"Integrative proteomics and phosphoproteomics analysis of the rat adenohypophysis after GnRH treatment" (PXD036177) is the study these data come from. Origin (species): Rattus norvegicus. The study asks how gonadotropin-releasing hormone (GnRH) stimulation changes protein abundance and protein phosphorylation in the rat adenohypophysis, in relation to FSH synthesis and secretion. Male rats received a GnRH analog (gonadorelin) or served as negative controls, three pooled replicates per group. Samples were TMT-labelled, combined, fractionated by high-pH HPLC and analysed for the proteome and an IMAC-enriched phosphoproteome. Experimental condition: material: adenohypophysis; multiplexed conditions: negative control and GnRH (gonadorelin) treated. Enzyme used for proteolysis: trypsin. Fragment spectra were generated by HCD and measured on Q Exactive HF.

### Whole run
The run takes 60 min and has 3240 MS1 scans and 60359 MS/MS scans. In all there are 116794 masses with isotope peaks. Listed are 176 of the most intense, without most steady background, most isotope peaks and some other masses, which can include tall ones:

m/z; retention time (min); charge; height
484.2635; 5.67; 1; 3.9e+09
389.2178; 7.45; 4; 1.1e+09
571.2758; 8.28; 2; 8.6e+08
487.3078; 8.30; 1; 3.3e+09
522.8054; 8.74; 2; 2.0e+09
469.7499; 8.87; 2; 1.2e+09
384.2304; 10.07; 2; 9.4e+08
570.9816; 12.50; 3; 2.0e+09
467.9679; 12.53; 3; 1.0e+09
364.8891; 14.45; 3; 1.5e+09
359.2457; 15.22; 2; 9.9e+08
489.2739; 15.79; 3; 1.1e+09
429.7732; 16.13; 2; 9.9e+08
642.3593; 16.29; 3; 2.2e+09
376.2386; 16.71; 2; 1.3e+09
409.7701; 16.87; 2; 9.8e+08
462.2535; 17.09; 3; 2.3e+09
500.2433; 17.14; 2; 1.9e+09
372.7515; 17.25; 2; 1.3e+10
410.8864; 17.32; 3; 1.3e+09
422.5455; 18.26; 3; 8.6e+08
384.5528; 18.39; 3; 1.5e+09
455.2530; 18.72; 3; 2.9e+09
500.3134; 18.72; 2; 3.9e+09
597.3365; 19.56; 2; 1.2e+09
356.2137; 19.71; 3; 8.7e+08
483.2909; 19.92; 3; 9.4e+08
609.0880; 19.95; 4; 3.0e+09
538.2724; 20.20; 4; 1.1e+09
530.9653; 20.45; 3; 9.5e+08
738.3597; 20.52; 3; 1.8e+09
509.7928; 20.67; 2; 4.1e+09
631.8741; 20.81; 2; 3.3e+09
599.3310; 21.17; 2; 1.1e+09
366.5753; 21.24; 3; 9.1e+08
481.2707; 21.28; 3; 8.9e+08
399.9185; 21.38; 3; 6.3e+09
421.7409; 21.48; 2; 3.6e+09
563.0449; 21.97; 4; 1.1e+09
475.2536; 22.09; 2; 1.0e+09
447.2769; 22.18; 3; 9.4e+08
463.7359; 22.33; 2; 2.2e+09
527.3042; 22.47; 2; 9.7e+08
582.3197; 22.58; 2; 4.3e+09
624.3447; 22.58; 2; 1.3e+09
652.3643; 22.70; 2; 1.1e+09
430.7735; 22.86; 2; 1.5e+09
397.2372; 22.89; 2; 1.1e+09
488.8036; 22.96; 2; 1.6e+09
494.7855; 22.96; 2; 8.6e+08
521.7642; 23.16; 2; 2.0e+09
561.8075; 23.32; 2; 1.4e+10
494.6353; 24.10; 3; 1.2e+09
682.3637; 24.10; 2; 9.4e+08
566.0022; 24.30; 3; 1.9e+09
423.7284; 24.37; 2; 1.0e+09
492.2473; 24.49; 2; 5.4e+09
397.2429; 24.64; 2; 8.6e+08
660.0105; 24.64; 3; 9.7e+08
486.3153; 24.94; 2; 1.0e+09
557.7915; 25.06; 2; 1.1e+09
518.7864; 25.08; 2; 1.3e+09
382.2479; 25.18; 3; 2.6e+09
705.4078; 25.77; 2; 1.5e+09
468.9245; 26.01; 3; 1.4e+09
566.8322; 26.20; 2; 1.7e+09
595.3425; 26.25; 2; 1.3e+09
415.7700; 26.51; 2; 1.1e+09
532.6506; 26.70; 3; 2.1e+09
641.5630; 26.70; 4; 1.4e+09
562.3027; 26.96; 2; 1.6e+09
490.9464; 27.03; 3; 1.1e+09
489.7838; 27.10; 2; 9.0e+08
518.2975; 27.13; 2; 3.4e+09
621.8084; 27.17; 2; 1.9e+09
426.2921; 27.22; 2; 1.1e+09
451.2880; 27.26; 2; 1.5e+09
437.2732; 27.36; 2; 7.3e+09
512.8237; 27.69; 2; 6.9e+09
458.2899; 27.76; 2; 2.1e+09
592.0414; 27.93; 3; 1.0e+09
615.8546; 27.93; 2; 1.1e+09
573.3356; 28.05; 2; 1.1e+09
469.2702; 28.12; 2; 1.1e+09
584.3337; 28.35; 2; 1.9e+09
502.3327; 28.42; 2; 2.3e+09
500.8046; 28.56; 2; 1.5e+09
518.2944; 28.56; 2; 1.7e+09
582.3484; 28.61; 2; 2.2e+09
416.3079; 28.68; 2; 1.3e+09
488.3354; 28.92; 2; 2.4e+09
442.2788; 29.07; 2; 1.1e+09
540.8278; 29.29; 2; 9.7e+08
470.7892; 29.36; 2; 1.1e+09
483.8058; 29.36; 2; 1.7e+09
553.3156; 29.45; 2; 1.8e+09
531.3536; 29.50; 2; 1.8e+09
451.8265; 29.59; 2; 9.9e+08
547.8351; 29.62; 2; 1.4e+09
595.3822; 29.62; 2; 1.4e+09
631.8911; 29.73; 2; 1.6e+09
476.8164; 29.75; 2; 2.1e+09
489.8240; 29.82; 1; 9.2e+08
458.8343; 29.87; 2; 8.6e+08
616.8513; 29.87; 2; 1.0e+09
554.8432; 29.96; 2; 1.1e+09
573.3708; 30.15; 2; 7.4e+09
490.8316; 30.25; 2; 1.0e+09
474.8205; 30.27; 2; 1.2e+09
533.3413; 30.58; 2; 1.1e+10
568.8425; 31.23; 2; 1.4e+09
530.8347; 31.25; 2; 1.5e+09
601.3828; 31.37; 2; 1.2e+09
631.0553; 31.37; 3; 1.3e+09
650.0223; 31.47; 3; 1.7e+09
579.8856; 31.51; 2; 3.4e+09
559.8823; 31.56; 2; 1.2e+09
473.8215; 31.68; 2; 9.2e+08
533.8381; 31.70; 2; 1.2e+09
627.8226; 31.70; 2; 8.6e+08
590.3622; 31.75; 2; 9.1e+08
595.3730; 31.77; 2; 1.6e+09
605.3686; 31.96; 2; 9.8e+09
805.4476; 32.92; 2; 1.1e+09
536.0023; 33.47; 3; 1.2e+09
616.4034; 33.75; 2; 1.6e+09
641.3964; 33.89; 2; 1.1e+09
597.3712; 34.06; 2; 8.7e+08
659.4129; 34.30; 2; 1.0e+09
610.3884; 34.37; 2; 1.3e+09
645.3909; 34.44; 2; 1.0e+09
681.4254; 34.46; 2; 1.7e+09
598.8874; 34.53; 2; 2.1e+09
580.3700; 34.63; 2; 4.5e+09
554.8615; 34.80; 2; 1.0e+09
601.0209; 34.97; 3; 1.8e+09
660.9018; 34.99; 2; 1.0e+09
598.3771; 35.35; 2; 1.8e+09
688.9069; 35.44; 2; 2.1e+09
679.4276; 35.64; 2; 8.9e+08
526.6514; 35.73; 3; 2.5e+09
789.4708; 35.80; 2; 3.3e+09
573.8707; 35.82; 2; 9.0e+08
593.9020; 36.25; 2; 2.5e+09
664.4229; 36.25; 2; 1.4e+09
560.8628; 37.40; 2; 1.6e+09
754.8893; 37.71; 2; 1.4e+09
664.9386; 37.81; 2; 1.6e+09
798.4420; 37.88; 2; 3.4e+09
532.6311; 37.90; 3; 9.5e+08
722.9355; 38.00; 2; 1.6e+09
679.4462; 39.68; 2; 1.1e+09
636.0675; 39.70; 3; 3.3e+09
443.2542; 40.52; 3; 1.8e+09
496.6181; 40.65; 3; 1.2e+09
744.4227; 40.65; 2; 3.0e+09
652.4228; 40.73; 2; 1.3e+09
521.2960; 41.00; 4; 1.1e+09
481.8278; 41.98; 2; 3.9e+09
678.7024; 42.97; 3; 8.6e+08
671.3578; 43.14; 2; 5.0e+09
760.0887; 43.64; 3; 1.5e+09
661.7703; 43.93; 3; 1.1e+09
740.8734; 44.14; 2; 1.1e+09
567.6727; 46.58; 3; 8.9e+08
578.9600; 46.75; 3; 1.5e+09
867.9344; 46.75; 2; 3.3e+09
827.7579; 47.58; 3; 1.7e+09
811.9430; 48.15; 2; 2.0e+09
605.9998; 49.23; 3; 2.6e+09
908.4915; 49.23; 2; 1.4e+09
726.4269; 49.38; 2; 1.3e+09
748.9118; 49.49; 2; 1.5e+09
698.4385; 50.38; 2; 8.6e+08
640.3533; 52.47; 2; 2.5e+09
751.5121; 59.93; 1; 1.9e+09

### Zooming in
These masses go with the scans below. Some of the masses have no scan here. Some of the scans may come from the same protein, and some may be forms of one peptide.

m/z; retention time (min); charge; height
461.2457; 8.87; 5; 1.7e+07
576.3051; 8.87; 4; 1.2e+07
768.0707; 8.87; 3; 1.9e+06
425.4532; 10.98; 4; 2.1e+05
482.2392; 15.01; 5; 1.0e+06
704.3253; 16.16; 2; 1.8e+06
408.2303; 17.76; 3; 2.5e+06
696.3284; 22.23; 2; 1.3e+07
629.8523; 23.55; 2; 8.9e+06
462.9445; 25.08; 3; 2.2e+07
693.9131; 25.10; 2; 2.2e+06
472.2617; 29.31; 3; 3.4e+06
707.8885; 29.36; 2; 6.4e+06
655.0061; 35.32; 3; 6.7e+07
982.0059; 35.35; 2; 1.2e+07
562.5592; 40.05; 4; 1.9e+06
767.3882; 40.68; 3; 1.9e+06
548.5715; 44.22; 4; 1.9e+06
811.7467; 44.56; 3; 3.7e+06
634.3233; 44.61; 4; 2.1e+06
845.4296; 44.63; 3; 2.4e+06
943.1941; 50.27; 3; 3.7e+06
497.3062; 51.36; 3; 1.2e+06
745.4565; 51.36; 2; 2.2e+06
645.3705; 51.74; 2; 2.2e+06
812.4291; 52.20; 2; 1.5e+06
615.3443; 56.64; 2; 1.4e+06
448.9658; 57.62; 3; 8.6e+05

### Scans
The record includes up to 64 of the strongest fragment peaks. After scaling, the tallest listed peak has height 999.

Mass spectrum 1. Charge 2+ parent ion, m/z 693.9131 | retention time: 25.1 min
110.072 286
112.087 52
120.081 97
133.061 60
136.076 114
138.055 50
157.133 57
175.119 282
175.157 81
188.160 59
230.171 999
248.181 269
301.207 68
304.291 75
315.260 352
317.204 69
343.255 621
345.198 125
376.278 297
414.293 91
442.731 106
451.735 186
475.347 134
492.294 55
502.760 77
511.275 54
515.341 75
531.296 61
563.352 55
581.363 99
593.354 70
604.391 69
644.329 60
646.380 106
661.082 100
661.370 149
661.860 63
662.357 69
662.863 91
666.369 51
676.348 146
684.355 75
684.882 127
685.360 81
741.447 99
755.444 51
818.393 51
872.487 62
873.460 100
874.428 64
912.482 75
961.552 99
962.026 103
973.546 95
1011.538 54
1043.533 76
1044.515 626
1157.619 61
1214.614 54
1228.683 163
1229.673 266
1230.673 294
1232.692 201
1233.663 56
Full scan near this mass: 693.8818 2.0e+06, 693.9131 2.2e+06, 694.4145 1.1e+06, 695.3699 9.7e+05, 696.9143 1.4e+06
Proposed peptide: (tmt)-IATMHEVK(tmt) 0.99
From: Elongation factor G, mitochondrial (Gfm1, Q07803)
Peak assignments:
110.072 286 imm(H)
112.087 52 ?
120.081 97 ?
133.061 60 ?
136.076 114 ?
138.055 50 ?
157.133 57 ?
175.119 282 ?
175.157 81 ?
188.160 59 ?
230.171 999 tag ion
248.181 269 ?
301.207 68 ?
304.291 75 ?
315.260 352 a1
317.204 69 ?
343.255 621 b1
345.198 125 ?
376.278 297 y1
414.293 91 b2
442.731 106 ?
451.735 186 ?
475.347 134 y2
492.294 55 ?
502.760 77 ?
511.275 54 ?
515.341 75 b3
531.296 61 ?
563.352 55 ?
581.363 99 ?
593.354 70 ?
604.391 69 y3
644.329 60 ?
646.380 106 b4
661.082 100 ?
661.370 149 ?
661.860 63 ?
662.357 69 ?
662.863 91 ?
666.369 51 ?
676.348 146 ?
684.355 75 ?
684.882 127 ?
685.360 81 ?
741.447 99 y4
755.444 51 ?
818.393 51 ?
872.487 62 y5
873.460 100 ?
874.428 64 ?
912.482 75 b6
961.552 99 ?
962.026 103 ?
973.546 95 y6
1011.538 54 ?
1043.533 76 ?
1044.515 626 ?
1157.619 61 ?
1214.614 54 ?
1228.683 163 ?
1229.673 266 ?
1230.673 294 ?
1232.692 201 ?
1233.663 56 ?

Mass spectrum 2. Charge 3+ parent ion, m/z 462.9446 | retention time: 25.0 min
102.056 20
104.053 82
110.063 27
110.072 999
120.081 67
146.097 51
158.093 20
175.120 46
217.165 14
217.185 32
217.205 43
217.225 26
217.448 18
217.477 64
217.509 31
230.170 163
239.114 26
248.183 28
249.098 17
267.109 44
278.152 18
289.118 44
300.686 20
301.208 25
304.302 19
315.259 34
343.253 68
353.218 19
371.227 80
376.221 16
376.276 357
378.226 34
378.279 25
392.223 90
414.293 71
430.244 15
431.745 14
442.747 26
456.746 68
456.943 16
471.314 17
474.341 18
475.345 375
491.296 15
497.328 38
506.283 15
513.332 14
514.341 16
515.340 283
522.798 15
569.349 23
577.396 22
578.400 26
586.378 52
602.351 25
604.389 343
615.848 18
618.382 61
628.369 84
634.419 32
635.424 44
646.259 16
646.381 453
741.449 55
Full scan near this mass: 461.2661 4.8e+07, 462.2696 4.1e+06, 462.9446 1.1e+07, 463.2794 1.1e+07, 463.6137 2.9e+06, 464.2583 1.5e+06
Same neutral mass as scan 1, at another charge and at about the same time. The peaks in common include that scan's b1, b2, b3, b4, y1, y2, y3 and y4.
Proposed peptide: (tmt)-IATMHEVK(tmt) 0.99
From: Elongation factor G, mitochondrial (Gfm1, Q07803)
Peak assignments:
102.056 20 imm(E)
104.053 82 imm(M)
110.063 27 ?
110.072 999 imm(H)
120.081 67 ?
146.097 51 ?
158.093 20 ?
175.120 46 ?
217.165 14 ?
217.185 32 ?
217.205 43 ?
217.225 26 ?
217.448 18 ?
217.477 64 ?
217.509 31 ?
230.170 163 tag ion
239.114 26 int(HE-CO)
248.183 28 ?
249.098 17 int(HE-H2O)
267.109 44 int(HE)
278.152 18 ?
289.118 44 ?
300.686 20 ?
301.208 25 ?
304.302 19 ?
315.259 34 a1
343.253 68 b1
353.218 19 ?
371.227 80 y4++
376.221 16 ?
376.276 357 y1
378.226 34 ?
378.279 25 ?
392.223 90 b5++
414.293 71 b2
430.244 15 ?
431.745 14 ?
442.747 26 ?
456.746 68 b6++
456.943 16 p-H2O+++
471.314 17 ?
474.341 18 ?
475.345 375 y2
491.296 15 ?
497.328 38 b3-H2O
506.283 15 b7++
513.332 14 ?
514.341 16 ?
515.340 283 b3
522.798 15 ?
569.349 23 ?
577.396 22 ?
578.400 26 ?
586.378 52 y3-H2O
602.351 25 ?
604.389 343 y3
615.848 18 ?
618.382 61 a4
628.369 84 b4-H2O
634.419 32 ?
635.424 44 ?
646.259 16 ?
646.381 453 b4
741.449 55 y4

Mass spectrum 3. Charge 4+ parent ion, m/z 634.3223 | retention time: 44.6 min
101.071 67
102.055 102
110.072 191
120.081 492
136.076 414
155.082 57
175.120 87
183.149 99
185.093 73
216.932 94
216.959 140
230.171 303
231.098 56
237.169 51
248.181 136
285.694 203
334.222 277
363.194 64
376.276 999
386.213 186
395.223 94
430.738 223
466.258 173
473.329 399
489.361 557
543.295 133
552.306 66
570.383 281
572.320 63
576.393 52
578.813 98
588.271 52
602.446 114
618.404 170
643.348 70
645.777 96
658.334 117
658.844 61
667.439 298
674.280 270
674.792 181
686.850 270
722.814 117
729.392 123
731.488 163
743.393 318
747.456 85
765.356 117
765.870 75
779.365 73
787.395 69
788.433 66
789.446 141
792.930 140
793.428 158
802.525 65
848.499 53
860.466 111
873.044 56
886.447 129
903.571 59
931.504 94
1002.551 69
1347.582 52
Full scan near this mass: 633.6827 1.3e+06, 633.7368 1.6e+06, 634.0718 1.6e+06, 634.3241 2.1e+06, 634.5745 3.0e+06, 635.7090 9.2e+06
Proposed peptide: (tmt)-THGMMVC(cam)EDGPIFYPPPK(tmt) 0.99
From: Rnaset2 protein (Rnaset2, B5DF79)
Peak assignments:
101.071 67 ?
102.055 102 imm(E)
110.072 191 imm(H)
120.081 492 imm(F)
136.076 414 imm(Y)
155.082 57 int(GP)
175.120 87 ?
183.149 99 ?
185.093 73 ?
216.932 94 ?
216.959 140 ?
230.171 303 tag ion
231.098 56 ?
237.169 51 y2++
248.181 136 ?
285.694 203 y3++
334.222 277 y4++
363.194 64 ?
376.276 999 y1
386.213 186 ?
395.223 94 ?
430.738 223 ?
466.258 173 ?
473.329 399 y2
489.361 557 ?
543.295 133 ?
552.306 66 ?
570.383 281 y3
572.320 63 ?
576.393 52 ?
578.813 98 ?
588.271 52 b8++
602.446 114 ?
618.404 170 ?
643.348 70 ?
645.777 96 b9++
658.334 117 ?
658.844 61 ?
667.439 298 y4
674.280 270 b10++
674.792 181 ?
686.850 270 ?
722.814 117 b11++
729.392 123 ?
731.488 163 ?
743.393 318 ?
747.456 85 ?
765.356 117 ?
765.870 75 ?
779.365 73 b12++
787.395 69 ?
788.433 66 ?
789.446 141 ?
792.930 140 ?
793.428 158 ?
802.525 65 ?
848.499 53 ?
860.466 111 ?
873.044 56 ?
886.447 129 b6
903.571 59 ?
931.504 94 ?
1002.551 69 ?
1347.582 52 b10

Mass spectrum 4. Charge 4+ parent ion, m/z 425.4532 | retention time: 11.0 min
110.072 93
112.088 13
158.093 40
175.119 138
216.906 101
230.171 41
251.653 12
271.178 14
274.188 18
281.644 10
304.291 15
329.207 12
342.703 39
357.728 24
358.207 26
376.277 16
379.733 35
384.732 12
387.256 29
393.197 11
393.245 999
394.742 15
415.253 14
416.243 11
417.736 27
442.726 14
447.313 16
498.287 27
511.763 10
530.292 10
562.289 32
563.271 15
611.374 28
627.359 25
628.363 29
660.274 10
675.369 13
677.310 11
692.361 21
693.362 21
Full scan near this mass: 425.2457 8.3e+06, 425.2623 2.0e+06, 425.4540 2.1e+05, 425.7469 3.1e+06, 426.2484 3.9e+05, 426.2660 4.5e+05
Proposed peptide: no peptide assigned

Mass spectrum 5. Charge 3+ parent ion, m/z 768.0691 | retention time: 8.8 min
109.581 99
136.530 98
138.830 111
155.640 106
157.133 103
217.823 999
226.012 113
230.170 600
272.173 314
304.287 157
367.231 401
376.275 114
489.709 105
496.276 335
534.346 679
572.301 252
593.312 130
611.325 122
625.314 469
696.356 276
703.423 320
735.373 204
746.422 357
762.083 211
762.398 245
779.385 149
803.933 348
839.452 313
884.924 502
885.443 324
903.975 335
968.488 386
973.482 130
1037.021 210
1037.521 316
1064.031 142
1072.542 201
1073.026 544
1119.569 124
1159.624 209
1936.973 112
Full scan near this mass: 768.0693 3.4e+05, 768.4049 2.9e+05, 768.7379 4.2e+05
Proposed peptide: (tmt)-HEEAPGHRPTTNPN(deam)ASK(tmt) 0.98
From: Cysteine and glycine-rich protein 1 (Csrp1, P47875)
Peak assignments:
109.581 99 ?
136.530 98 ?
138.830 111 ?
155.640 106 ?
157.133 103 ?
217.823 999 ?
226.012 113 ?
230.170 600 tag ion
272.173 314 ?
304.287 157 ?
367.231 401 b1
376.275 114 y1
489.709 105 ?
496.276 335 b2
534.346 679 y3
572.301 252 b8++
593.312 130 ?
611.325 122 ?
625.314 469 b3
696.356 276 b4
703.423 320 ?
735.373 204 ?
746.422 357 y5
762.083 211 ?
762.398 245 p-NH3+++
779.385 149 ?
803.933 348 y13++
839.452 313 y14++
884.924 502 b14++
885.443 324 ?
903.975 335 y15++
968.488 386 y16++
973.482 130 ?
1037.021 210 ?
1037.521 316 ?
1064.031 142 ?
1072.542 201 ?
1073.026 544 ?
1119.569 124 ?
1159.624 209 y9
1936.973 112 ?

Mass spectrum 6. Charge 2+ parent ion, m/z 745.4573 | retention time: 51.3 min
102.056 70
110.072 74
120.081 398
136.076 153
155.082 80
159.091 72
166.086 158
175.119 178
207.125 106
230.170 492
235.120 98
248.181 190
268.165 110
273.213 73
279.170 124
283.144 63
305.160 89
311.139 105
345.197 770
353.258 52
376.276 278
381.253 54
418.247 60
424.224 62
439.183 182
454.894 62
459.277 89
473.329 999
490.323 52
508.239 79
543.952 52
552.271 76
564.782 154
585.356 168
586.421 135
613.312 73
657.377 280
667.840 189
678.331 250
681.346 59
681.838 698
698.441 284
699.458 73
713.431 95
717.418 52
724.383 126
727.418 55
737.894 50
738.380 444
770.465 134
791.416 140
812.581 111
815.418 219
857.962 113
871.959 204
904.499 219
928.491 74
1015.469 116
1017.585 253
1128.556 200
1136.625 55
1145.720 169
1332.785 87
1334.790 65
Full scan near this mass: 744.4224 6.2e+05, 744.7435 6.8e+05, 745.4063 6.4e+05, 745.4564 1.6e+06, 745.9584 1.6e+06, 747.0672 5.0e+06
Proposed peptide: (tmt)-N(deam)AFDLLLPK(tmt) 0.99
From: Adenylosuccinate lyase (Adsl, A6HSY1)
Peak assignments:
102.056 70 ?
110.072 74 ?
120.081 398 imm(F)
136.076 153 ?
155.082 80 ?
159.091 72 ?
166.086 158 ?
175.119 178 ?
207.125 106 ?
230.170 492 tag ion
235.120 98 ?
248.181 190 ?
268.165 110 ?
273.213 73 ?
279.170 124 ?
283.144 63 ?
305.160 89 ?
311.139 105 ?
345.197 770 b1
353.258 52 ?
376.276 278 y1
381.253 54 ?
418.247 60 ?
424.224 62 ?
439.183 182 ?
454.894 62 ?
459.277 89 ?
473.329 999 y2
490.323 52 ?
508.239 79 ?
543.952 52 ?
552.271 76 ?
564.782 154 ?
585.356 168 ?
586.421 135 ?
613.312 73 ?
657.377 280 ?
667.840 189 ?
678.331 250 b4
681.346 59 ?
681.838 698 ?
698.441 284 ?
699.458 73 ?
713.431 95 ?
717.418 52 ?
724.383 126 ?
727.418 55 ?
737.894 50 ?
738.380 444 ?
770.465 134 ?
791.416 140 b5
812.581 111 y5
815.418 219 ?
857.962 113 ?
871.959 204 ?
904.499 219 b6
928.491 74 ?
1015.469 116 ?
1017.585 253 b7
1128.556 200 ?
1136.625 55 ?
1145.720 169 y8
1332.785 87 ?
1334.790 65 ?

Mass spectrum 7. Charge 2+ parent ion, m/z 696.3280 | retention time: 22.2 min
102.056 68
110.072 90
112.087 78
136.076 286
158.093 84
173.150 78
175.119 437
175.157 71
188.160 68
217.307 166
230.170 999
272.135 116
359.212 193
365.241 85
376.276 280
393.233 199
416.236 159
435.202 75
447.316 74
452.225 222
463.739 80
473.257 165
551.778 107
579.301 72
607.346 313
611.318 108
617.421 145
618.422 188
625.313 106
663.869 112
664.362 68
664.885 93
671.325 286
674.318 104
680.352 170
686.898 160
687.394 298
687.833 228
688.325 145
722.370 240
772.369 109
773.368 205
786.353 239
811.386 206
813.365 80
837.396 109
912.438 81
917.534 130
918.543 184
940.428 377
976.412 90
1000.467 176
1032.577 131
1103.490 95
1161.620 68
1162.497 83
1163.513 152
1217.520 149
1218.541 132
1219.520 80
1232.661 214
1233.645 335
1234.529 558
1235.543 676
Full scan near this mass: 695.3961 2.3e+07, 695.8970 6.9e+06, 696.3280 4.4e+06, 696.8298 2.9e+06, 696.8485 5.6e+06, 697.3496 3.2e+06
Proposed peptide: (tmt)-GEYTMEYNR 0.99
From: Elongation factor G, mitochondrial (Gfm1, Q07803)
Peak assignments:
102.056 68 imm(E)
110.072 90 ?
112.087 78 imm(R-NH3)
136.076 286 imm(Y)
158.093 84 y1-NH3
173.150 78 ?
175.119 437 y1
175.157 71 ?
188.160 68 ?
217.307 166 ?
230.170 999 tag ion
272.135 116 y2-NH3
359.212 193 ?
365.241 85 ?
376.276 280 ?
393.233 199 ?
416.236 159 b2
435.202 75 y3-NH3
447.316 74 ?
452.225 222 y3
463.739 80 ?
473.257 165 ?
551.778 107 ?
579.301 72 b3
607.346 313 ?
611.318 108 ?
617.421 145 ?
618.422 188 ?
625.313 106 ?
663.869 112 ?
664.362 68 ?
664.885 93 ?
671.325 286 ?
674.318 104 ?
680.352 170 b4
686.898 160 ?
687.394 298 ?
687.833 228 ?
688.325 145 ?
722.370 240 ?
772.369 109 ?
773.368 205 ?
786.353 239 ?
811.386 206 b5
813.365 80 y6
837.396 109 ?
912.438 81 a6
917.534 130 ?
918.543 184 ?
940.428 377 b6
976.412 90 y7
1000.467 176 ?
1032.577 131 ?
1103.490 95 b7
1161.620 68 ?
1162.497 83 ?
1163.513 152 ?
1217.520 149 b8
1218.541 132 ?
1219.520 80 ?
1232.661 214 ?
1233.645 335 ?
1234.529 558 ?
1235.543 676 ?
Another precursor seems to contribute: (tmt)-YYDDC(cam)AK(tmt), charge 2, m/z 696.85; its peaks: y1 376.28, y2 447.32, y3 607.35, b3 671.33, y4 722.37, b4 786.35, y5 837.40, y6 1000.47

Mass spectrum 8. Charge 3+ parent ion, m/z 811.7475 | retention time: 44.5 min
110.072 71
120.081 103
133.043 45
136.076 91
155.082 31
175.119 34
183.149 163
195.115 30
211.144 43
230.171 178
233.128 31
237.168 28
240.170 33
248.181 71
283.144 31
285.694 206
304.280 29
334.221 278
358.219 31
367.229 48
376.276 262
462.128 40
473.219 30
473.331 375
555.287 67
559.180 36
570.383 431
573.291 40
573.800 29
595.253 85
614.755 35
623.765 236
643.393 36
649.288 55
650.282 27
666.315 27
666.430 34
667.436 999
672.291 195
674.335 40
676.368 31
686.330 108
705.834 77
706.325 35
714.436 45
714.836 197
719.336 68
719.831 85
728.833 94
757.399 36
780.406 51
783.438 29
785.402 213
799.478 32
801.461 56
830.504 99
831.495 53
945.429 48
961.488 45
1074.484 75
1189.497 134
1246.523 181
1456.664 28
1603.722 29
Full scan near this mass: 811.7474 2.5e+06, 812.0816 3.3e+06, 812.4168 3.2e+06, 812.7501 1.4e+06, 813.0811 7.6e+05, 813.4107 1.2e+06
Against scan 3, the neutral mass is about 101.04 Da lighter. The peaks in common include scan 3's y1, y2, y2++, y3, y3++, y4 and y4++. Shifted by that mass, divided by the ion's charge: that scan's b6 to 785.40 (b5 here), b9++ to 595.25 (b8++ here), b10 to 1246.52 (b9 here), b10++ to 623.77 (b9++ here), b11++ to 672.29 (b10++ here).
Proposed peptide: (tmt)-HGMMVC(cam)EDGPIFYPPPK(tmt) 0.99
From: Rnaset2 protein (Rnaset2, B5DF79)
Peak assignments:
110.072 71 imm(H)
120.081 103 imm(F)
133.043 45 imm(C(cam))
136.076 91 imm(Y)
155.082 31 int(GP)
175.119 34 ?
183.149 163 int(PI-CO)
195.115 30 int(PP)
211.144 43 int(PI)
230.171 178 tag ion
233.128 31 ?
237.168 28 y2++
240.170 33 ?
248.181 71 ?
283.144 31 ?
285.694 206 y3++
304.280 29 ?
334.221 278 y4++
358.219 31 ?
367.229 48 b1
376.276 262 y1
462.128 40 int(C(cam)EDG)
473.219 30 b6++
473.331 375 y2
555.287 67 b3
559.180 36 ?
570.383 431 y3
573.291 40 ?
573.800 29 ?
595.253 85 b8++
614.755 35 b9-H2O++
623.765 236 b9++
643.393 36 ?
649.288 55 ?
650.282 27 ?
666.315 27 ?
666.430 34 ?
667.436 999 y4
672.291 195 b10++
674.335 40 ?
676.368 31 ?
686.330 108 b4
705.834 77 ?
706.325 35 ?
714.436 45 ?
714.836 197 ?
719.336 68 ?
719.831 85 b11-H2O++
728.833 94 b11++
757.399 36 ?
780.406 51 ?
783.438 29 ?
785.402 213 b5
799.478 32 ?
801.461 56 ?
830.504 99 y5
831.495 53 ?
945.429 48 b6
961.488 45 ?
1074.484 75 b7
1189.497 134 b8
1246.523 181 b9
1456.664 28 b11
1603.722 29 b12

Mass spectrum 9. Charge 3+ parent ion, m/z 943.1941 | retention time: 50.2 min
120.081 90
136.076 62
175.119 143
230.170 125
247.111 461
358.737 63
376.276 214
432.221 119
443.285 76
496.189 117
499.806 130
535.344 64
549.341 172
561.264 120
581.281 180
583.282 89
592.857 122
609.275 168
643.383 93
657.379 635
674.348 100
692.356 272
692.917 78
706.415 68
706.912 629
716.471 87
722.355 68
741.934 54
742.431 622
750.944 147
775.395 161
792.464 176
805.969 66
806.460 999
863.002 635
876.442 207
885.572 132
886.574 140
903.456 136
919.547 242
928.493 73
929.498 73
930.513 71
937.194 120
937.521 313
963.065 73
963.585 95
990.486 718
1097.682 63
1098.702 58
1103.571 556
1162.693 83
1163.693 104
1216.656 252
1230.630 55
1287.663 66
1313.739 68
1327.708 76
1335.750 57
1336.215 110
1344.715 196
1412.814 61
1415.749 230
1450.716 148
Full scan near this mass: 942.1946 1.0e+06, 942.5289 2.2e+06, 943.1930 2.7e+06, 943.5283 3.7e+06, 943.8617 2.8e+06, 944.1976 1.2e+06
Proposed peptide: (tmt)-EK(tmt)PGQVSEVAQLISQTLEQER 0.99
From: Neurabin-1 (Ppp1r9a, O35867)
Peak assignments:
120.081 90 ?
136.076 62 ?
175.119 143 y1
230.170 125 tag ion
247.111 461 ?
358.737 63 b2++
376.276 214 ?
432.221 119 y3
443.285 76 ?
496.189 117 ?
499.806 130 b5++
535.344 64 ?
549.341 172 b6++
561.264 120 y4
581.281 180 ?
583.282 89 ?
592.857 122 b7++
609.275 168 ?
643.383 93 ?
657.379 635 b8++
674.348 100 y5
692.356 272 ?
692.917 78 ?
706.415 68 ?
706.912 629 b9++
716.471 87 b2
722.355 68 ?
741.934 54 ?
742.431 622 b10++
750.944 147 ?
775.395 161 y6
792.464 176 ?
805.969 66 ?
806.460 999 b11++
863.002 635 b12++
876.442 207 ?
885.572 132 ?
886.574 140 ?
903.456 136 y7
919.547 242 b13++
928.493 73 ?
929.498 73 ?
930.513 71 ?
937.194 120 p-H2O+++
937.521 313 p-NH3+++
963.065 73 b14++
963.585 95 ?
990.486 718 y8
1097.682 63 b6
1098.702 58 ?
1103.571 556 y9
1162.693 83 ?
1163.693 104 ?
1216.656 252 y10
1230.630 55 ?
1287.663 66 ?
1313.739 68 b8
1327.708 76 ?
1335.750 57 ?
1336.215 110 ?
1344.715 196 y11
1412.814 61 b9
1415.749 230 y12
1450.716 148 ?

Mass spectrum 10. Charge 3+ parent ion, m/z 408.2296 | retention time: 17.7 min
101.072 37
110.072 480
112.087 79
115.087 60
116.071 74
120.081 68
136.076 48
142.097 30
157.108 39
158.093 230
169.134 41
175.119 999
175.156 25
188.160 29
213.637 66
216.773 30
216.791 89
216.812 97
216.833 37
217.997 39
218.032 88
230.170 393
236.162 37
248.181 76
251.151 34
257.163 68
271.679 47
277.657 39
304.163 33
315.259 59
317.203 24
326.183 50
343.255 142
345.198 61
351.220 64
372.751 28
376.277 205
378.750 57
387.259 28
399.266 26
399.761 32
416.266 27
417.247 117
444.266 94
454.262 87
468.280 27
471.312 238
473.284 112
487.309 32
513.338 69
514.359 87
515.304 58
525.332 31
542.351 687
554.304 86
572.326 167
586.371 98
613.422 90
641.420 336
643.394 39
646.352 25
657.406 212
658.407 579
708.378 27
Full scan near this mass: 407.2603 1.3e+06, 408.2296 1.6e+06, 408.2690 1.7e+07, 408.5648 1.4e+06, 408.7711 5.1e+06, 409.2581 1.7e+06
Proposed peptide: (tmt)-DVAGPHLER 0.99
From: PDZ domain-containing protein 2 (Pdzd2, Q9QZR8)
Peak assignments:
101.072 37 ?
110.072 480 imm(H)
112.087 79 imm(R-NH3)
115.087 60 ?
116.071 74 ?
120.081 68 ?
136.076 48 ?
142.097 30 ?
157.108 39 y1-H2O
158.093 230 y1-NH3
169.134 41 ?
175.119 999 y1
175.156 25 ?
188.160 29 ?
213.637 66 ?
216.773 30 ?
216.791 89 ?
216.812 97 ?
216.833 37 ?
217.997 39 ?
218.032 88 ?
230.170 393 tag ion
236.162 37 ?
248.181 76 ?
251.151 34 ?
257.163 68 ?
271.679 47 ?
277.657 39 y4++
304.163 33 y2
315.259 59 ?
317.203 24 a1
326.183 50 y5++
343.255 142 ?
345.198 61 b1
351.220 64 ?
372.751 28 ?
376.277 205 ?
378.750 57 ?
387.259 28 ?
399.266 26 ?
399.761 32 ?
416.266 27 ?
417.247 117 y3
444.266 94 b2
454.262 87 ?
468.280 27 ?
471.312 238 ?
473.284 112 ?
487.309 32 a3
513.338 69 ?
514.359 87 ?
515.304 58 b3
525.332 31 ?
542.351 687 ?
554.304 86 y4
572.326 167 b4
586.371 98 ?
613.422 90 ?
641.420 336 ?
643.394 39 ?
646.352 25 ?
657.406 212 ?
658.407 579 ?
708.378 27 y6

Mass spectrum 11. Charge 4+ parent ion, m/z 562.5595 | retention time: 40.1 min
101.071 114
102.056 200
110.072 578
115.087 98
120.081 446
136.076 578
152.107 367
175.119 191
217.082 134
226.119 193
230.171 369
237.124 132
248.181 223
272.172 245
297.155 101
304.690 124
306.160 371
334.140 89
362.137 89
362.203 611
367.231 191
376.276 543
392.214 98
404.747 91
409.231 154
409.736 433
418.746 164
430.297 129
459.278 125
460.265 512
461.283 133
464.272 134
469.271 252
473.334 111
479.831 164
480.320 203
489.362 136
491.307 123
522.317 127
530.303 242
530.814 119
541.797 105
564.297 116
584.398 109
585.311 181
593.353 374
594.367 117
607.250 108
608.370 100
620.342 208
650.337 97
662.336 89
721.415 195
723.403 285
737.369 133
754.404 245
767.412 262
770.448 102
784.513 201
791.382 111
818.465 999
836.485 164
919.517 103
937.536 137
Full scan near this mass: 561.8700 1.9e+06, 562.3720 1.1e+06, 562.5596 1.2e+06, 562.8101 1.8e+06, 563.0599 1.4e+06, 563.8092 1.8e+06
Proposed peptide: (tmt)-HLQDLTYSEIPQALHPR 0.99
From: SZT2 subunit of KICSTOR complex (Szt2, D3ZUQ8)
Peak assignments:
101.071 114 imm(Q)
102.056 200 imm(E)
110.072 578 imm(H)
115.087 98 ?
120.081 446 ?
136.076 578 imm(Y)
152.107 367 ?
175.119 191 y1
217.082 134 int(SE)
226.119 193 int(PQ)
230.171 369 tag ion
237.124 132 ?
248.181 223 ?
272.172 245 y2
297.155 101 int(PQA)
304.690 124 b3++
306.160 371 ?
334.140 89 ?
362.137 89 ?
362.203 611 b4++
367.231 191 b1
376.276 543 ?
392.214 98 ?
404.747 91 ?
409.231 154 y3
409.736 433 y7++
418.746 164 b5++
430.297 129 ?
459.278 125 ?
460.265 512 b6-H2O++
461.283 133 ?
464.272 134 ?
469.271 252 b6++
473.334 111 ?
479.831 164 ?
480.320 203 b2
489.362 136 ?
491.307 123 ?
522.317 127 y4
530.303 242 ?
530.814 119 ?
541.797 105 b7-H2O++
564.297 116 ?
584.398 109 ?
585.311 181 b8-H2O++
593.353 374 y5
594.367 117 ?
607.250 108 ?
608.370 100 b3
620.342 208 ?
650.337 97 ?
662.336 89 ?
721.415 195 y6
723.403 285 b4
737.369 133 ?
754.404 245 y13-NH3++
767.412 262 ?
770.448 102 ?
784.513 201 ?
791.382 111 ?
818.465 999 y7
836.485 164 b5
919.517 103 b6-H2O
937.536 137 b6

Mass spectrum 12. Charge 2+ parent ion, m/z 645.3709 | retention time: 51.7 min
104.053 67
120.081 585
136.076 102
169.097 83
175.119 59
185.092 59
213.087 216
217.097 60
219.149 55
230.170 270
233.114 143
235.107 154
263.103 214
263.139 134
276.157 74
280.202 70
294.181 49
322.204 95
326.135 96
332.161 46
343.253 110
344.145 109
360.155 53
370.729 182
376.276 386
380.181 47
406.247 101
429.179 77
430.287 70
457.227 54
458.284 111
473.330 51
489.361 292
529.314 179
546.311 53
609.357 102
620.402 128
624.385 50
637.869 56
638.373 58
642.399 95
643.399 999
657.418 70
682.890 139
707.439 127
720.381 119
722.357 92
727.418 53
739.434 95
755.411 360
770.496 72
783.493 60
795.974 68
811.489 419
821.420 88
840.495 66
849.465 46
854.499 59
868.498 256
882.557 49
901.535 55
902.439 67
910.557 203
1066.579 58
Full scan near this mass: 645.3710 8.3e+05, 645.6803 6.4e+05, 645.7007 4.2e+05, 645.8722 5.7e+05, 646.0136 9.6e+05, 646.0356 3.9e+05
Proposed peptide: (tmt)-LSVNPAVFDV 0.99
From: von Willebrand factor A domain-containing protein 5A (Vwa5a, A0A8I6ACP1)
Peak assignments:
104.053 67 ?
120.081 585 imm(F)
136.076 102 ?
169.097 83 ?
175.119 59 ?
185.092 59 ?
213.087 216 ?
217.097 60 ?
219.149 55 ?
230.170 270 tag ion
233.114 143 y2
235.107 154 ?
263.103 214 ?
263.139 134 ?
276.157 74 ?
280.202 70 ?
294.181 49 ?
322.204 95 ?
326.135 96 ?
332.161 46 ?
343.253 110 b1
344.145 109 ?
360.155 53 ?
370.729 182 ?
376.276 386 ?
380.181 47 y3
406.247 101 ?
429.179 77 ?
430.287 70 b2
457.227 54 ?
458.284 111 ?
473.330 51 ?
489.361 292 ?
529.314 179 ?
546.311 53 ?
609.357 102 ?
620.402 128 ?
624.385 50 ?
637.869 56 ?
638.373 58 ?
642.399 95 ?
643.399 999 b4
657.418 70 ?
682.890 139 ?
707.439 127 ?
720.381 119 ?
722.357 92 ?
727.418 53 ?
739.434 95 ?
755.411 360 ?
770.496 72 ?
783.493 60 a6
795.974 68 ?
811.489 419 b6
821.420 88 ?
840.495 66 ?
849.465 46 ?
854.499 59 ?
868.498 256 ?
882.557 49 a7
901.535 55 ?
902.439 67 ?
910.557 203 b7
1066.579 58 ?
Another precursor seems to contribute: (tmt)-LDAPELPDFSMLK(tmt), charge 3, m/z 645.36; its peaks: y1 376.28, b2 458.28, y2 489.36, y3 620.40, b5 755.41, y5 854.50, b6 868.50, y7 1066.58

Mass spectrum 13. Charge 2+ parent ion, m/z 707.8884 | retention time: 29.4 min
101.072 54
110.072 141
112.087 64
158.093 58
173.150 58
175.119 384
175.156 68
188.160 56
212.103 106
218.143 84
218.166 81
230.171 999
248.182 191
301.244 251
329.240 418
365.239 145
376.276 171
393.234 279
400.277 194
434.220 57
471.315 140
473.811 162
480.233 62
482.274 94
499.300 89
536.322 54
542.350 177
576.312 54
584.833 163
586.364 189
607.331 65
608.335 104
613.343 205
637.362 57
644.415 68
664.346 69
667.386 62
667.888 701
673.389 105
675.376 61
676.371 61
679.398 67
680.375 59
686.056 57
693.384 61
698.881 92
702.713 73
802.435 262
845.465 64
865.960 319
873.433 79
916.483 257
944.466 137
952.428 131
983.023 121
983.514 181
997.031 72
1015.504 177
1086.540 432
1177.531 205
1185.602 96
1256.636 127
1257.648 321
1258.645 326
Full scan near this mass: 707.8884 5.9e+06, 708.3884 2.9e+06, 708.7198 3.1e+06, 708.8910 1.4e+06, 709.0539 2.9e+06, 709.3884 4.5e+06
Proposed peptide: (tmt)-VAAAMENPNLR 0.99
From: Cytosolic iron-sulfur assembly component 2A (Ciao2a, A6J5H6)
Peak assignments:
101.072 54 ?
110.072 141 ?
112.087 64 imm(R-NH3)
158.093 58 y1-NH3
173.150 58 ?
175.119 384 y1
175.156 68 ?
188.160 56 ?
212.103 106 ?
218.143 84 ?
218.166 81 ?
230.171 999 tag ion
248.182 191 ?
301.244 251 a1
329.240 418 b1
365.239 145 ?
376.276 171 ?
393.234 279 ?
400.277 194 b2
434.220 57 ?
471.315 140 b3
473.811 162 ?
480.233 62 ?
482.274 94 y4-NH3
499.300 89 y4
536.322 54 ?
542.350 177 b4
576.312 54 ?
584.833 163 ?
586.364 189 ?
607.331 65 ?
608.335 104 ?
613.343 205 y5
637.362 57 ?
644.415 68 ?
664.346 69 ?
667.386 62 ?
667.888 701 ?
673.389 105 b5
675.376 61 ?
676.371 61 ?
679.398 67 ?
680.375 59 ?
686.056 57 ?
693.384 61 ?
698.881 92 p-H2O++
702.713 73 ?
802.435 262 b6
845.465 64 ?
865.960 319 ?
873.433 79 y7
916.483 257 b7
944.466 137 y8
952.428 131 ?
983.023 121 ?
983.514 181 ?
997.031 72 ?
1015.504 177 y9
1086.540 432 y10
1177.531 205 ?
1185.602 96 ?
1256.636 127 ?
1257.648 321 ?
1258.645 326 ?

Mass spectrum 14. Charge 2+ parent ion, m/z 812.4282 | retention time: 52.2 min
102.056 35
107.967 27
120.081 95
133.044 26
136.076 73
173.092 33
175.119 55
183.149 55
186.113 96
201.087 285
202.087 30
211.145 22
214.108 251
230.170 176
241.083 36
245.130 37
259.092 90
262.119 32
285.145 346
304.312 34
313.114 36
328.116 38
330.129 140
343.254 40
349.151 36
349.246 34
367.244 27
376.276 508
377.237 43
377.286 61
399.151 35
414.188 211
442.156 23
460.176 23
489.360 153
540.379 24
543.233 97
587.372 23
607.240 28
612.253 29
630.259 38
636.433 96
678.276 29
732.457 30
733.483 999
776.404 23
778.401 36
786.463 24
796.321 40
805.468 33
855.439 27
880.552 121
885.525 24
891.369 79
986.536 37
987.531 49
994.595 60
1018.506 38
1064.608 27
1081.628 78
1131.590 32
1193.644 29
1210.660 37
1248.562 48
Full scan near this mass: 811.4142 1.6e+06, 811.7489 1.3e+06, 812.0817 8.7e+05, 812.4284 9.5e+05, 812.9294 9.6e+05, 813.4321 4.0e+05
Proposed peptide: no peptide assigned

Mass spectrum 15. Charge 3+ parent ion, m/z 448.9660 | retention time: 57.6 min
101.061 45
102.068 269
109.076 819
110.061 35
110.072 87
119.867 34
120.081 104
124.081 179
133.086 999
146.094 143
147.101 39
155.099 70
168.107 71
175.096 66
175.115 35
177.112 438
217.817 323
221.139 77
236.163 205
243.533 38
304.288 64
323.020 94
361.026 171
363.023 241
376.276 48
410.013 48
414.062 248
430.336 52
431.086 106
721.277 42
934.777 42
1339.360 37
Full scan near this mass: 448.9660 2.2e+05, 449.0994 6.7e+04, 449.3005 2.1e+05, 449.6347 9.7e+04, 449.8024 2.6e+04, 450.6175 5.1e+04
Proposed peptide: no reliable match

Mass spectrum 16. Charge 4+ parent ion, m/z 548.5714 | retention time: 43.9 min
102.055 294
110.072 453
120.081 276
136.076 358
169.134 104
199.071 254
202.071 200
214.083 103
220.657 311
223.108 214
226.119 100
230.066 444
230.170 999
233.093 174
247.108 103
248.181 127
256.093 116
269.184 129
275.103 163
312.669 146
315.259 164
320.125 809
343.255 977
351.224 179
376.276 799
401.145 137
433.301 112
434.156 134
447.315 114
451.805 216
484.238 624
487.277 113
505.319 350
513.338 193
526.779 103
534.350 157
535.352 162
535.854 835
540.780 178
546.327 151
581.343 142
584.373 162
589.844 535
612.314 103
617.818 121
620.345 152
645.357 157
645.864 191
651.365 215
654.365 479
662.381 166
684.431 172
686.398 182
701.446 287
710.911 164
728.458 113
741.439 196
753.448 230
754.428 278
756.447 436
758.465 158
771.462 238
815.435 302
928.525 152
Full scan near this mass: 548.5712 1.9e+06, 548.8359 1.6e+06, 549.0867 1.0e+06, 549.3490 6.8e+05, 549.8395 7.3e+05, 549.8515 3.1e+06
Proposed peptide: (tmt)-IPPFSLESNK(tmt)DEK(tmt) 0.99
From: DNA polymerase delta interacting protein 2 (Poldip2, A0A8I6A984)
Peak assignments:
102.055 294 imm(E)
110.072 453 ?
120.081 276 imm(F)
136.076 358 ?
169.134 104 ?
199.071 254 ?
202.071 200 ?
214.083 103 ?
220.657 311 ?
223.108 214 ?
226.119 100 ?
230.066 444 ?
230.170 999 tag ion
233.093 174 ?
247.108 103 ?
248.181 127 ?
256.093 116 ?
269.184 129 ?
275.103 163 ?
312.669 146 ?
315.259 164 a1
320.125 809 ?
343.255 977 b1
351.224 179 ?
376.276 799 y1
401.145 137 ?
433.301 112 ?
434.156 134 ?
447.315 114 ?
451.805 216 ?
484.238 624 ?
487.277 113 ?
505.319 350 y2
513.338 193 ?
526.779 103 ?
534.350 157 ?
535.352 162 ?
535.854 835 ?
540.780 178 ?
546.327 151 y5++
581.343 142 ?
584.373 162 ?
589.844 535 y6++
612.314 103 ?
617.818 121 ?
620.345 152 y3
645.357 157 y7-H2O++
645.864 191 y7-H2O++ 13C
651.365 215 ?
654.365 479 y7++
662.381 166 ?
684.431 172 b4
686.398 182 ?
701.446 287 ?
710.911 164 y8++
728.458 113 ?
741.439 196 ?
753.448 230 b5-H2O
754.428 278 y9++
756.447 436 ?
758.465 158 ?
771.462 238 b5
815.435 302 ?
928.525 152 ?

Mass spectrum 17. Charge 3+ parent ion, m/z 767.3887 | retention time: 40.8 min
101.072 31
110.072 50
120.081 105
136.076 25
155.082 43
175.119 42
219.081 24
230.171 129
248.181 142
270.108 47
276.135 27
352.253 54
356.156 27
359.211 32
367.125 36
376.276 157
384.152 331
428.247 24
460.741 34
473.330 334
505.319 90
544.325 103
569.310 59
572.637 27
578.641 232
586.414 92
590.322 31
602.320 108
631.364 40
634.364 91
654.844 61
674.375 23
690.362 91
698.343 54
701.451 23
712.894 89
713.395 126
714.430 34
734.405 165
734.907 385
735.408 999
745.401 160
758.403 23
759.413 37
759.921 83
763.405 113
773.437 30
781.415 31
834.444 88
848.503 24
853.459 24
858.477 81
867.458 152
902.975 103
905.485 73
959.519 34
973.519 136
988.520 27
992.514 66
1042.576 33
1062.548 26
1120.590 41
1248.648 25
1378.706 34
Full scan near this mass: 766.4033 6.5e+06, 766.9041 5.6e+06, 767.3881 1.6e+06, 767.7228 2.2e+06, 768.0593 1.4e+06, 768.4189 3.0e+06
Proposed peptide: (tmt)-SNLSNIDFQM(ox)AAEEEK(tmt) 0.99
From: Adenylosuccinate lyase (Adsl, A6HSY1)
Peak assignments:
101.072 31 imm(Q)
110.072 50 ?
120.081 105 imm(F)
136.076 25 ?
155.082 43 ?
175.119 42 ?
219.081 24 ?
230.171 129 tag ion
248.181 142 ?
270.108 47 ?
276.135 27 ?
352.253 54 ?
356.156 27 ?
359.211 32 ?
367.125 36 ?
376.276 157 y1
384.152 331 ?
428.247 24 ?
460.741 34 ?
473.330 334 ?
505.319 90 y2
544.325 103 b3
569.310 59 ?
572.637 27 ?
578.641 232 ?
586.414 92 ?
590.322 31 ?
602.320 108 ?
631.364 40 b4
634.364 91 y3
654.844 61 ?
674.375 23 ?
690.362 91 ?
698.343 54 ?
701.451 23 ?
712.894 89 ?
713.395 126 ?
714.430 34 ?
734.405 165 ?
734.907 385 ?
735.408 999 ?
745.401 160 b5
758.403 23 ?
759.413 37 ?
759.921 83 ?
763.405 113 y4
773.437 30 ?
781.415 31 ?
834.444 88 y5
848.503 24 ?
853.459 24 ?
858.477 81 ?
867.458 152 ?
902.975 103 ?
905.485 73 y6
959.519 34 ?
973.519 136 b7
988.520 27 y7-CH4SO
992.514 66 ?
1042.576 33 ?
1062.548 26 ?
1120.590 41 b8
1248.648 25 b9
1378.706 34 ?

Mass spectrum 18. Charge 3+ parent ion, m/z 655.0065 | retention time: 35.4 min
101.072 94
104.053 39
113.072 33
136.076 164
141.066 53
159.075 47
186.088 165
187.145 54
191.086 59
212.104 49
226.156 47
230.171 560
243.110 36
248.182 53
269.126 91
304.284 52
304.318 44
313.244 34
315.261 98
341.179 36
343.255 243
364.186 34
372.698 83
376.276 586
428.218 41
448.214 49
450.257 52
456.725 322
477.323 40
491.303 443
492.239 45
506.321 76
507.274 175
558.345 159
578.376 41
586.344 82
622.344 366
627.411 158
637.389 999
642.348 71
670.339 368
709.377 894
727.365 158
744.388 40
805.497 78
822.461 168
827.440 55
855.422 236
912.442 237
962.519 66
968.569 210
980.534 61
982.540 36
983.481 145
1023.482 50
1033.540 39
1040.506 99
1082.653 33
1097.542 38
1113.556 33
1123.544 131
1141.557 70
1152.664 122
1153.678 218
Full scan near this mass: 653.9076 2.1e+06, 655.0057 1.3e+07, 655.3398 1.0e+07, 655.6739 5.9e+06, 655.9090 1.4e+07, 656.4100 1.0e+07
Proposed peptide: (tmt)-GYGYGQGAGTLSMDK(tmt) 0.99
From: Cysteine and glycine-rich protein 1 (Csrp1, P47875)
Peak assignments:
101.072 94 imm(Q)
104.053 39 imm(M)
113.072 33 ?
136.076 164 imm(Y)
141.066 53 int(GT-H2O)
159.075 47 int(GT)
186.088 165 int(GQ)
187.145 54 ?
191.086 59 ?
212.104 49 ?
226.156 47 ?
230.171 560 tag ion
243.110 36 int(GQG)
248.182 53 ?
269.126 91 ?
304.284 52 ?
304.318 44 ?
313.244 34 ?
315.261 98 ?
341.179 36 ?
343.255 243 ?
364.186 34 ?
372.698 83 ?
376.276 586 y1
428.218 41 ?
448.214 49 ?
450.257 52 b2
456.725 322 ?
477.323 40 ?
491.303 443 y2
492.239 45 ?
506.321 76 ?
507.274 175 b3
558.345 159 ?
578.376 41 ?
586.344 82 ?
622.344 366 y3
627.411 158 ?
637.389 999 ?
642.348 71 a4
670.339 368 b4
709.377 894 y4
727.365 158 b5
744.388 40 ?
805.497 78 ?
822.461 168 y5
827.440 55 ?
855.422 236 b6
912.442 237 b7
962.519 66 y7-H2O
968.569 210 ?
980.534 61 y7
982.540 36 ?
983.481 145 b8
1023.482 50 b9-NH3
1033.540 39 ?
1040.506 99 b9
1082.653 33 ?
1097.542 38 ?
1113.556 33 a10
1123.544 131 b10-H2O
1141.557 70 b10
1152.664 122 ?
1153.678 218 ?

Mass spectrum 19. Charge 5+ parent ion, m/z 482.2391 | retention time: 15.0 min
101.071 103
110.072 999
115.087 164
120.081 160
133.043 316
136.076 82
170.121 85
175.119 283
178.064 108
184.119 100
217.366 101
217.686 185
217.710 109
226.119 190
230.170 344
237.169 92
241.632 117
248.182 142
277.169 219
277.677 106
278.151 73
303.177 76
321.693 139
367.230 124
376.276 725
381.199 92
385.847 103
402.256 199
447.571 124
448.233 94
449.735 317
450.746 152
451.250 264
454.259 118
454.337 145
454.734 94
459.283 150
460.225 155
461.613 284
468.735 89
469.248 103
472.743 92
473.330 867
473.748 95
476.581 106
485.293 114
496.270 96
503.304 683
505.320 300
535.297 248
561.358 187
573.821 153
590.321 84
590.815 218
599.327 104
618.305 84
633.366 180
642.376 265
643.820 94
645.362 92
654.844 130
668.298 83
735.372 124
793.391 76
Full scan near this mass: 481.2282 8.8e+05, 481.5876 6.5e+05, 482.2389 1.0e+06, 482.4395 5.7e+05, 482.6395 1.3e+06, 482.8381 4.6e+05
Proposed peptide: (tmt)-HDVM(ox)AHVHTFGHC(cam)C(cam)PK(tmt) 0.99
From: Adenylosuccinate lyase (Adsl, A6HSY1)
Peak assignments:
101.071 103 ?
110.072 999 imm(H)
115.087 164 ?
120.081 160 imm(F)
133.043 316 imm(C(cam))
136.076 82 ?
170.121 85 ?
175.119 283 ?
178.064 108 ?
184.119 100 b1++
217.366 101 ?
217.686 185 ?
217.710 109 ?
226.119 190 ?
230.170 344 tag ion
237.169 92 y2++
241.632 117 b2++
248.182 142 ?
277.169 219 ?
277.677 106 ?
278.151 73 ?
303.177 76 ?
321.693 139 ?
367.230 124 b1
376.276 725 y1
381.199 92 ?
385.847 103 ?
402.256 199 ?
447.571 124 ?
448.233 94 ?
449.735 317 ?
450.746 152 ?
451.250 264 ?
454.259 118 a2
454.337 145 ?
454.734 94 ?
459.283 150 ?
460.225 155 ?
461.613 284 ?
468.735 89 b6++
469.248 103 ?
472.743 92 ?
473.330 867 y2
473.748 95 ?
476.581 106 ?
485.293 114 ?
496.270 96 ?
503.304 683 ?
505.320 300 ?
535.297 248 ?
561.358 187 ?
573.821 153 ?
590.321 84 ?
590.815 218 ?
599.327 104 ?
618.305 84 y8++
633.366 180 y3
642.376 265 ?
643.820 94 ?
645.362 92 ?
654.844 130 ?
668.298 83 ?
735.372 124 ?
793.391 76 y4

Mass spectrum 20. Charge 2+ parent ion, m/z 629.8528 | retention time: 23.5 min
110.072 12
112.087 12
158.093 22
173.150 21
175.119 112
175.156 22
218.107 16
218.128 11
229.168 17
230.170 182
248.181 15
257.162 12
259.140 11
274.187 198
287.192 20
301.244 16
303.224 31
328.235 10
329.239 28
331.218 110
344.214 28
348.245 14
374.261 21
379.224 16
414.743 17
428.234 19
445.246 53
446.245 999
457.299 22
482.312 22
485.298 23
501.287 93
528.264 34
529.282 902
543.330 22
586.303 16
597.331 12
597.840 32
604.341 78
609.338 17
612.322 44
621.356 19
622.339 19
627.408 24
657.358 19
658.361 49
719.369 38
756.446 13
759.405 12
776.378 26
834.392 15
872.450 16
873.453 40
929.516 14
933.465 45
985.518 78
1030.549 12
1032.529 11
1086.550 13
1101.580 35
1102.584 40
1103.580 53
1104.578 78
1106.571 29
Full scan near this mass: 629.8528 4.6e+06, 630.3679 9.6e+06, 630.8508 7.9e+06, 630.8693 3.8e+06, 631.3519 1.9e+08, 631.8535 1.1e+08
Proposed peptide: (tmt)-NIAVENDVR 0.90
From: Ashwin (Q5RJT0)
Peak assignments:
110.072 12 ?
112.087 12 imm(R-NH3)
158.093 22 y1-NH3
173.150 21 ?
175.119 112 y1
175.156 22 ?
218.107 16 ?
218.128 11 ?
229.168 17 ?
230.170 182 tag ion
248.181 15 ?
257.162 12 y2-NH3
259.140 11 ?
274.187 198 y2
287.192 20 ?
301.244 16 ?
303.224 31 ?
328.235 10 ?
329.239 28 ?
331.218 110 ?
344.214 28 b1
348.245 14 ?
374.261 21 ?
379.224 16 ?
414.743 17 ?
428.234 19 ?
445.246 53 ?
446.245 999 ?
457.299 22 b2
482.312 22 ?
485.298 23 ?
501.287 93 ?
528.264 34 ?
529.282 902 ?
543.330 22 ?
586.303 16 ?
597.331 12 ?
597.840 32 ?
604.341 78 ?
609.338 17 ?
612.322 44 ?
621.356 19 ?
622.339 19 ?
627.408 24 b4
657.358 19 ?
658.361 49 ?
719.369 38 ?
756.446 13 b5
759.405 12 ?
776.378 26 ?
834.392 15 ?
872.450 16 ?
873.453 40 ?
929.516 14 ?
933.465 45 ?
985.518 78 b7
1030.549 12 ?
1032.529 11 ?
1086.550 13 ?
1101.580 35 ?
1102.584 40 ?
1103.580 53 ?
1104.578 78 ?
1106.571 29 ?

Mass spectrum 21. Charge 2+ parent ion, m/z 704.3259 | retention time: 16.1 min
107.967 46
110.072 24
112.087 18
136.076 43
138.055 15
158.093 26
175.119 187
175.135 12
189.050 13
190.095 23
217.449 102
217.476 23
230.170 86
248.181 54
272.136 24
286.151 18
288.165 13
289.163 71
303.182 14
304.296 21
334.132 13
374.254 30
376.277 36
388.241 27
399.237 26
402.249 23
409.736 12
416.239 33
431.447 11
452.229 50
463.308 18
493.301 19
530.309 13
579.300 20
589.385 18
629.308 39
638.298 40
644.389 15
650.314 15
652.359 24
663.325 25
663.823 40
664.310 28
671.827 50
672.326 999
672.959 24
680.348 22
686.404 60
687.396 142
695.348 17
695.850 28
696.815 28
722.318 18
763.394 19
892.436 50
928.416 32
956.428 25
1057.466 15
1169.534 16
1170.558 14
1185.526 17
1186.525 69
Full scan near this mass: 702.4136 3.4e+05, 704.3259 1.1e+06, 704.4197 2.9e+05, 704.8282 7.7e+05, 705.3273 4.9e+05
Compared with scan 7, this peptide measures about 16.00 Da heavier. Recurring here: scan 7's b2, b3, b4, y1 and y3. Moved by the same mass: that scan's b6 to 956.43.
Proposed peptide: (tmt)-GEYTM(ox)EYNR 0.99
From: Elongation factor G, mitochondrial (Gfm1, Q07803)
Peak assignments:
107.967 46 ?
110.072 24 ?
112.087 18 imm(R-NH3)
136.076 43 imm(Y)
138.055 15 ?
158.093 26 y1-NH3
175.119 187 y1
175.135 12 ?
189.050 13 ?
190.095 23 ?
217.449 102 ?
217.476 23 ?
230.170 86 tag ion
248.181 54 ?
272.136 24 y2-NH3
286.151 18 ?
288.165 13 ?
289.163 71 y2
303.182 14 ?
304.296 21 ?
334.132 13 ?
374.254 30 ?
376.277 36 ?
388.241 27 a2
399.237 26 ?
402.249 23 ?
409.736 12 ?
416.239 33 b2
431.447 11 ?
452.229 50 y3
463.308 18 ?
493.301 19 ?
530.309 13 ?
579.300 20 b3
589.385 18 ?
629.308 39 ?
638.298 40 ?
644.389 15 ?
650.314 15 ?
652.359 24 ?
663.325 25 ?
663.823 40 ?
664.310 28 y5-CH4SO
671.827 50 ?
672.326 999 p-CH4SO++
672.959 24 ?
680.348 22 b4
686.404 60 ?
687.396 142 ?
695.348 17 ?
695.850 28 ?
696.815 28 ?
722.318 18 ?
763.394 19 ?
892.436 50 ?
928.416 32 y7-CH4SO
956.428 25 b6
1057.466 15 y8-CH4SO
1169.534 16 b8-CH4SO
1170.558 14 ?
1185.526 17 ?
1186.525 69 ?

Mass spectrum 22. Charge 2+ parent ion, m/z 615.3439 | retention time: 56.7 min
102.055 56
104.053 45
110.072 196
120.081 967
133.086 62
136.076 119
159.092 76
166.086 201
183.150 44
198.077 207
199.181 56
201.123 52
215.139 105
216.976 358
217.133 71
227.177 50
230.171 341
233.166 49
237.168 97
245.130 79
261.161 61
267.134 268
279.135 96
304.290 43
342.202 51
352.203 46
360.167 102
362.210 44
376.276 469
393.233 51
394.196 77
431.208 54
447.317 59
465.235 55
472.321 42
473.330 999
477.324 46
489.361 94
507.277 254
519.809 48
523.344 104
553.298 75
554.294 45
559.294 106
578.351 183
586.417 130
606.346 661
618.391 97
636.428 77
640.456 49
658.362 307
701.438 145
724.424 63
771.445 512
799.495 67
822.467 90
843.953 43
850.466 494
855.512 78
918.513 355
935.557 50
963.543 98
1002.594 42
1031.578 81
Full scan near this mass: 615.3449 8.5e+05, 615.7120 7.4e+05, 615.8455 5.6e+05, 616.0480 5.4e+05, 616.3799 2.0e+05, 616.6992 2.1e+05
Proposed peptide: (tmt)-YNVPFLTF 0.98
From: Elongation factor G, mitochondrial (Gfm1, Q07803)
Peak assignments:
102.055 56 ?
104.053 45 ?
110.072 196 ?
120.081 967 imm(F)
133.086 62 ?
136.076 119 imm(Y)
159.092 76 ?
166.086 201 y1
183.150 44 ?
198.077 207 ?
199.181 56 ?
201.123 52 ?
215.139 105 ?
216.976 358 ?
217.133 71 ?
227.177 50 ?
230.171 341 tag ion
233.166 49 ?
237.168 97 ?
245.130 79 ?
261.161 61 ?
267.134 268 y2
279.135 96 ?
304.290 43 ?
342.202 51 ?
352.203 46 ?
360.167 102 ?
362.210 44 y3-H2O
376.276 469 ?
393.233 51 b1
394.196 77 ?
431.208 54 ?
447.317 59 ?
465.235 55 ?
472.321 42 ?
473.330 999 ?
477.324 46 ?
489.361 94 ?
507.277 254 b2
519.809 48 ?
523.344 104 ?
553.298 75 ?
554.294 45 ?
559.294 106 ?
578.351 183 a3
586.417 130 ?
606.346 661 b3
618.391 97 ?
636.428 77 ?
640.456 49 ?
658.362 307 ?
701.438 145 ?
724.424 63 ?
771.445 512 ?
799.495 67 ?
822.467 90 a5
843.953 43 ?
850.466 494 b5
855.512 78 ?
918.513 355 ?
935.557 50 a6
963.543 98 b6
1002.594 42 ?
1031.578 81 ?

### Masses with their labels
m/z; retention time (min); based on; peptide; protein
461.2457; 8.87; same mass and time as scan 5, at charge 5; (tmt)-HEEAPGHRPTTNPN(deam)ASK(tmt); Csrp1
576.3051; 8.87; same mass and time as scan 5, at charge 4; (tmt)-HEEAPGHRPTTNPN(deam)ASK(tmt); Csrp1
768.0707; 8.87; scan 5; (tmt)-HEEAPGHRPTTNPN(deam)ASK(tmt); Csrp1
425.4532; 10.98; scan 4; unassigned; -
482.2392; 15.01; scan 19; (tmt)-HDVM(ox)AHVHTFGHC(cam)C(cam)PK(tmt); Adsl
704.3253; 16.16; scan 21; (tmt)-GEYTM(ox)EYNR; Gfm1
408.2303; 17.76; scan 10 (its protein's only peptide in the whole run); (tmt)-DVAGPHLER; Pdzd2 (rests on one peptide)
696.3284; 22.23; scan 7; (tmt)-GEYTMEYNR; Gfm1
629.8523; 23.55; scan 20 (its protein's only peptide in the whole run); (tmt)-NIAVENDVR; Ashwin (Q5RJT0) (rests on one peptide)
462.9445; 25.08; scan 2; (tmt)-IATMHEVK(tmt); Gfm1
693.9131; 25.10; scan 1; (tmt)-IATMHEVK(tmt); Gfm1
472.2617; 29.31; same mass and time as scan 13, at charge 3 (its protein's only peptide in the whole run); (tmt)-VAAAMENPNLR; Ciao2a (rests on one peptide)
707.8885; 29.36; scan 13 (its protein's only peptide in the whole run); (tmt)-VAAAMENPNLR; Ciao2a (rests on one peptide)
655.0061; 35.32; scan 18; (tmt)-GYGYGQGAGTLSMDK(tmt); Csrp1
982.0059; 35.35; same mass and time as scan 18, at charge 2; (tmt)-GYGYGQGAGTLSMDK(tmt); Csrp1
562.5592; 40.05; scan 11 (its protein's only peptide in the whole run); (tmt)-HLQDLTYSEIPQALHPR; Szt2 (rests on one peptide)
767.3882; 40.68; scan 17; (tmt)-SNLSNIDFQM(ox)AAEEEK(tmt); Adsl
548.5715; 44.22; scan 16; (tmt)-IPPFSLESNK(tmt)DEK(tmt); Poldip2
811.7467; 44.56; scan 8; (tmt)-HGMMVC(cam)EDGPIFYPPPK(tmt); Rnaset2
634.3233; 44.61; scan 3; (tmt)-THGMMVC(cam)EDGPIFYPPPK(tmt); Rnaset2
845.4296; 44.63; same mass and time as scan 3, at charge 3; (tmt)-THGMMVC(cam)EDGPIFYPPPK(tmt); Rnaset2
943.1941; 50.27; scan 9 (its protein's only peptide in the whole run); (tmt)-EK(tmt)PGQVSEVAQLISQTLEQER; Ppp1r9a (rests on one peptide)
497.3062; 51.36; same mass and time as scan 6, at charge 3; (tmt)-N(deam)AFDLLLPK(tmt); Adsl
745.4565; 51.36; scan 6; (tmt)-N(deam)AFDLLLPK(tmt); Adsl
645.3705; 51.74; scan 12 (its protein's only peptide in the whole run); (tmt)-LSVNPAVFDV; Vwa5a (rests on one peptide)
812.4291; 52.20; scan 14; unassigned; -
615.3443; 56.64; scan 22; (tmt)-YNVPFLTF; Gfm1
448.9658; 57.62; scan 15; unassigned; -

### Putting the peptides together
- Scans 1, 2, 7, 21 and 22: 3 peptides of Elongation factor G, mitochondrial (Gfm1, Q07803). These scans cover residues 74-81, 166-173 and 711-719 of its 751 residues.
- Scans 3 and 8: 2 peptides of Rnaset2 protein (Rnaset2, B5DF79). These scans cover residues 309-326 of its 329 residues.
- Scans 5 and 18: 2 peptides of Cysteine and glycine-rich protein 1 (Csrp1, P47875). These scans cover residues 70-84 and 92-108 of its 193 residues.
- Scans 6, 17 and 19: 3 peptides of Adenylosuccinate lyase (Adsl, A6HSY1). These scans cover residues 67-82, 86-101 and 126-134 of its 484 residues.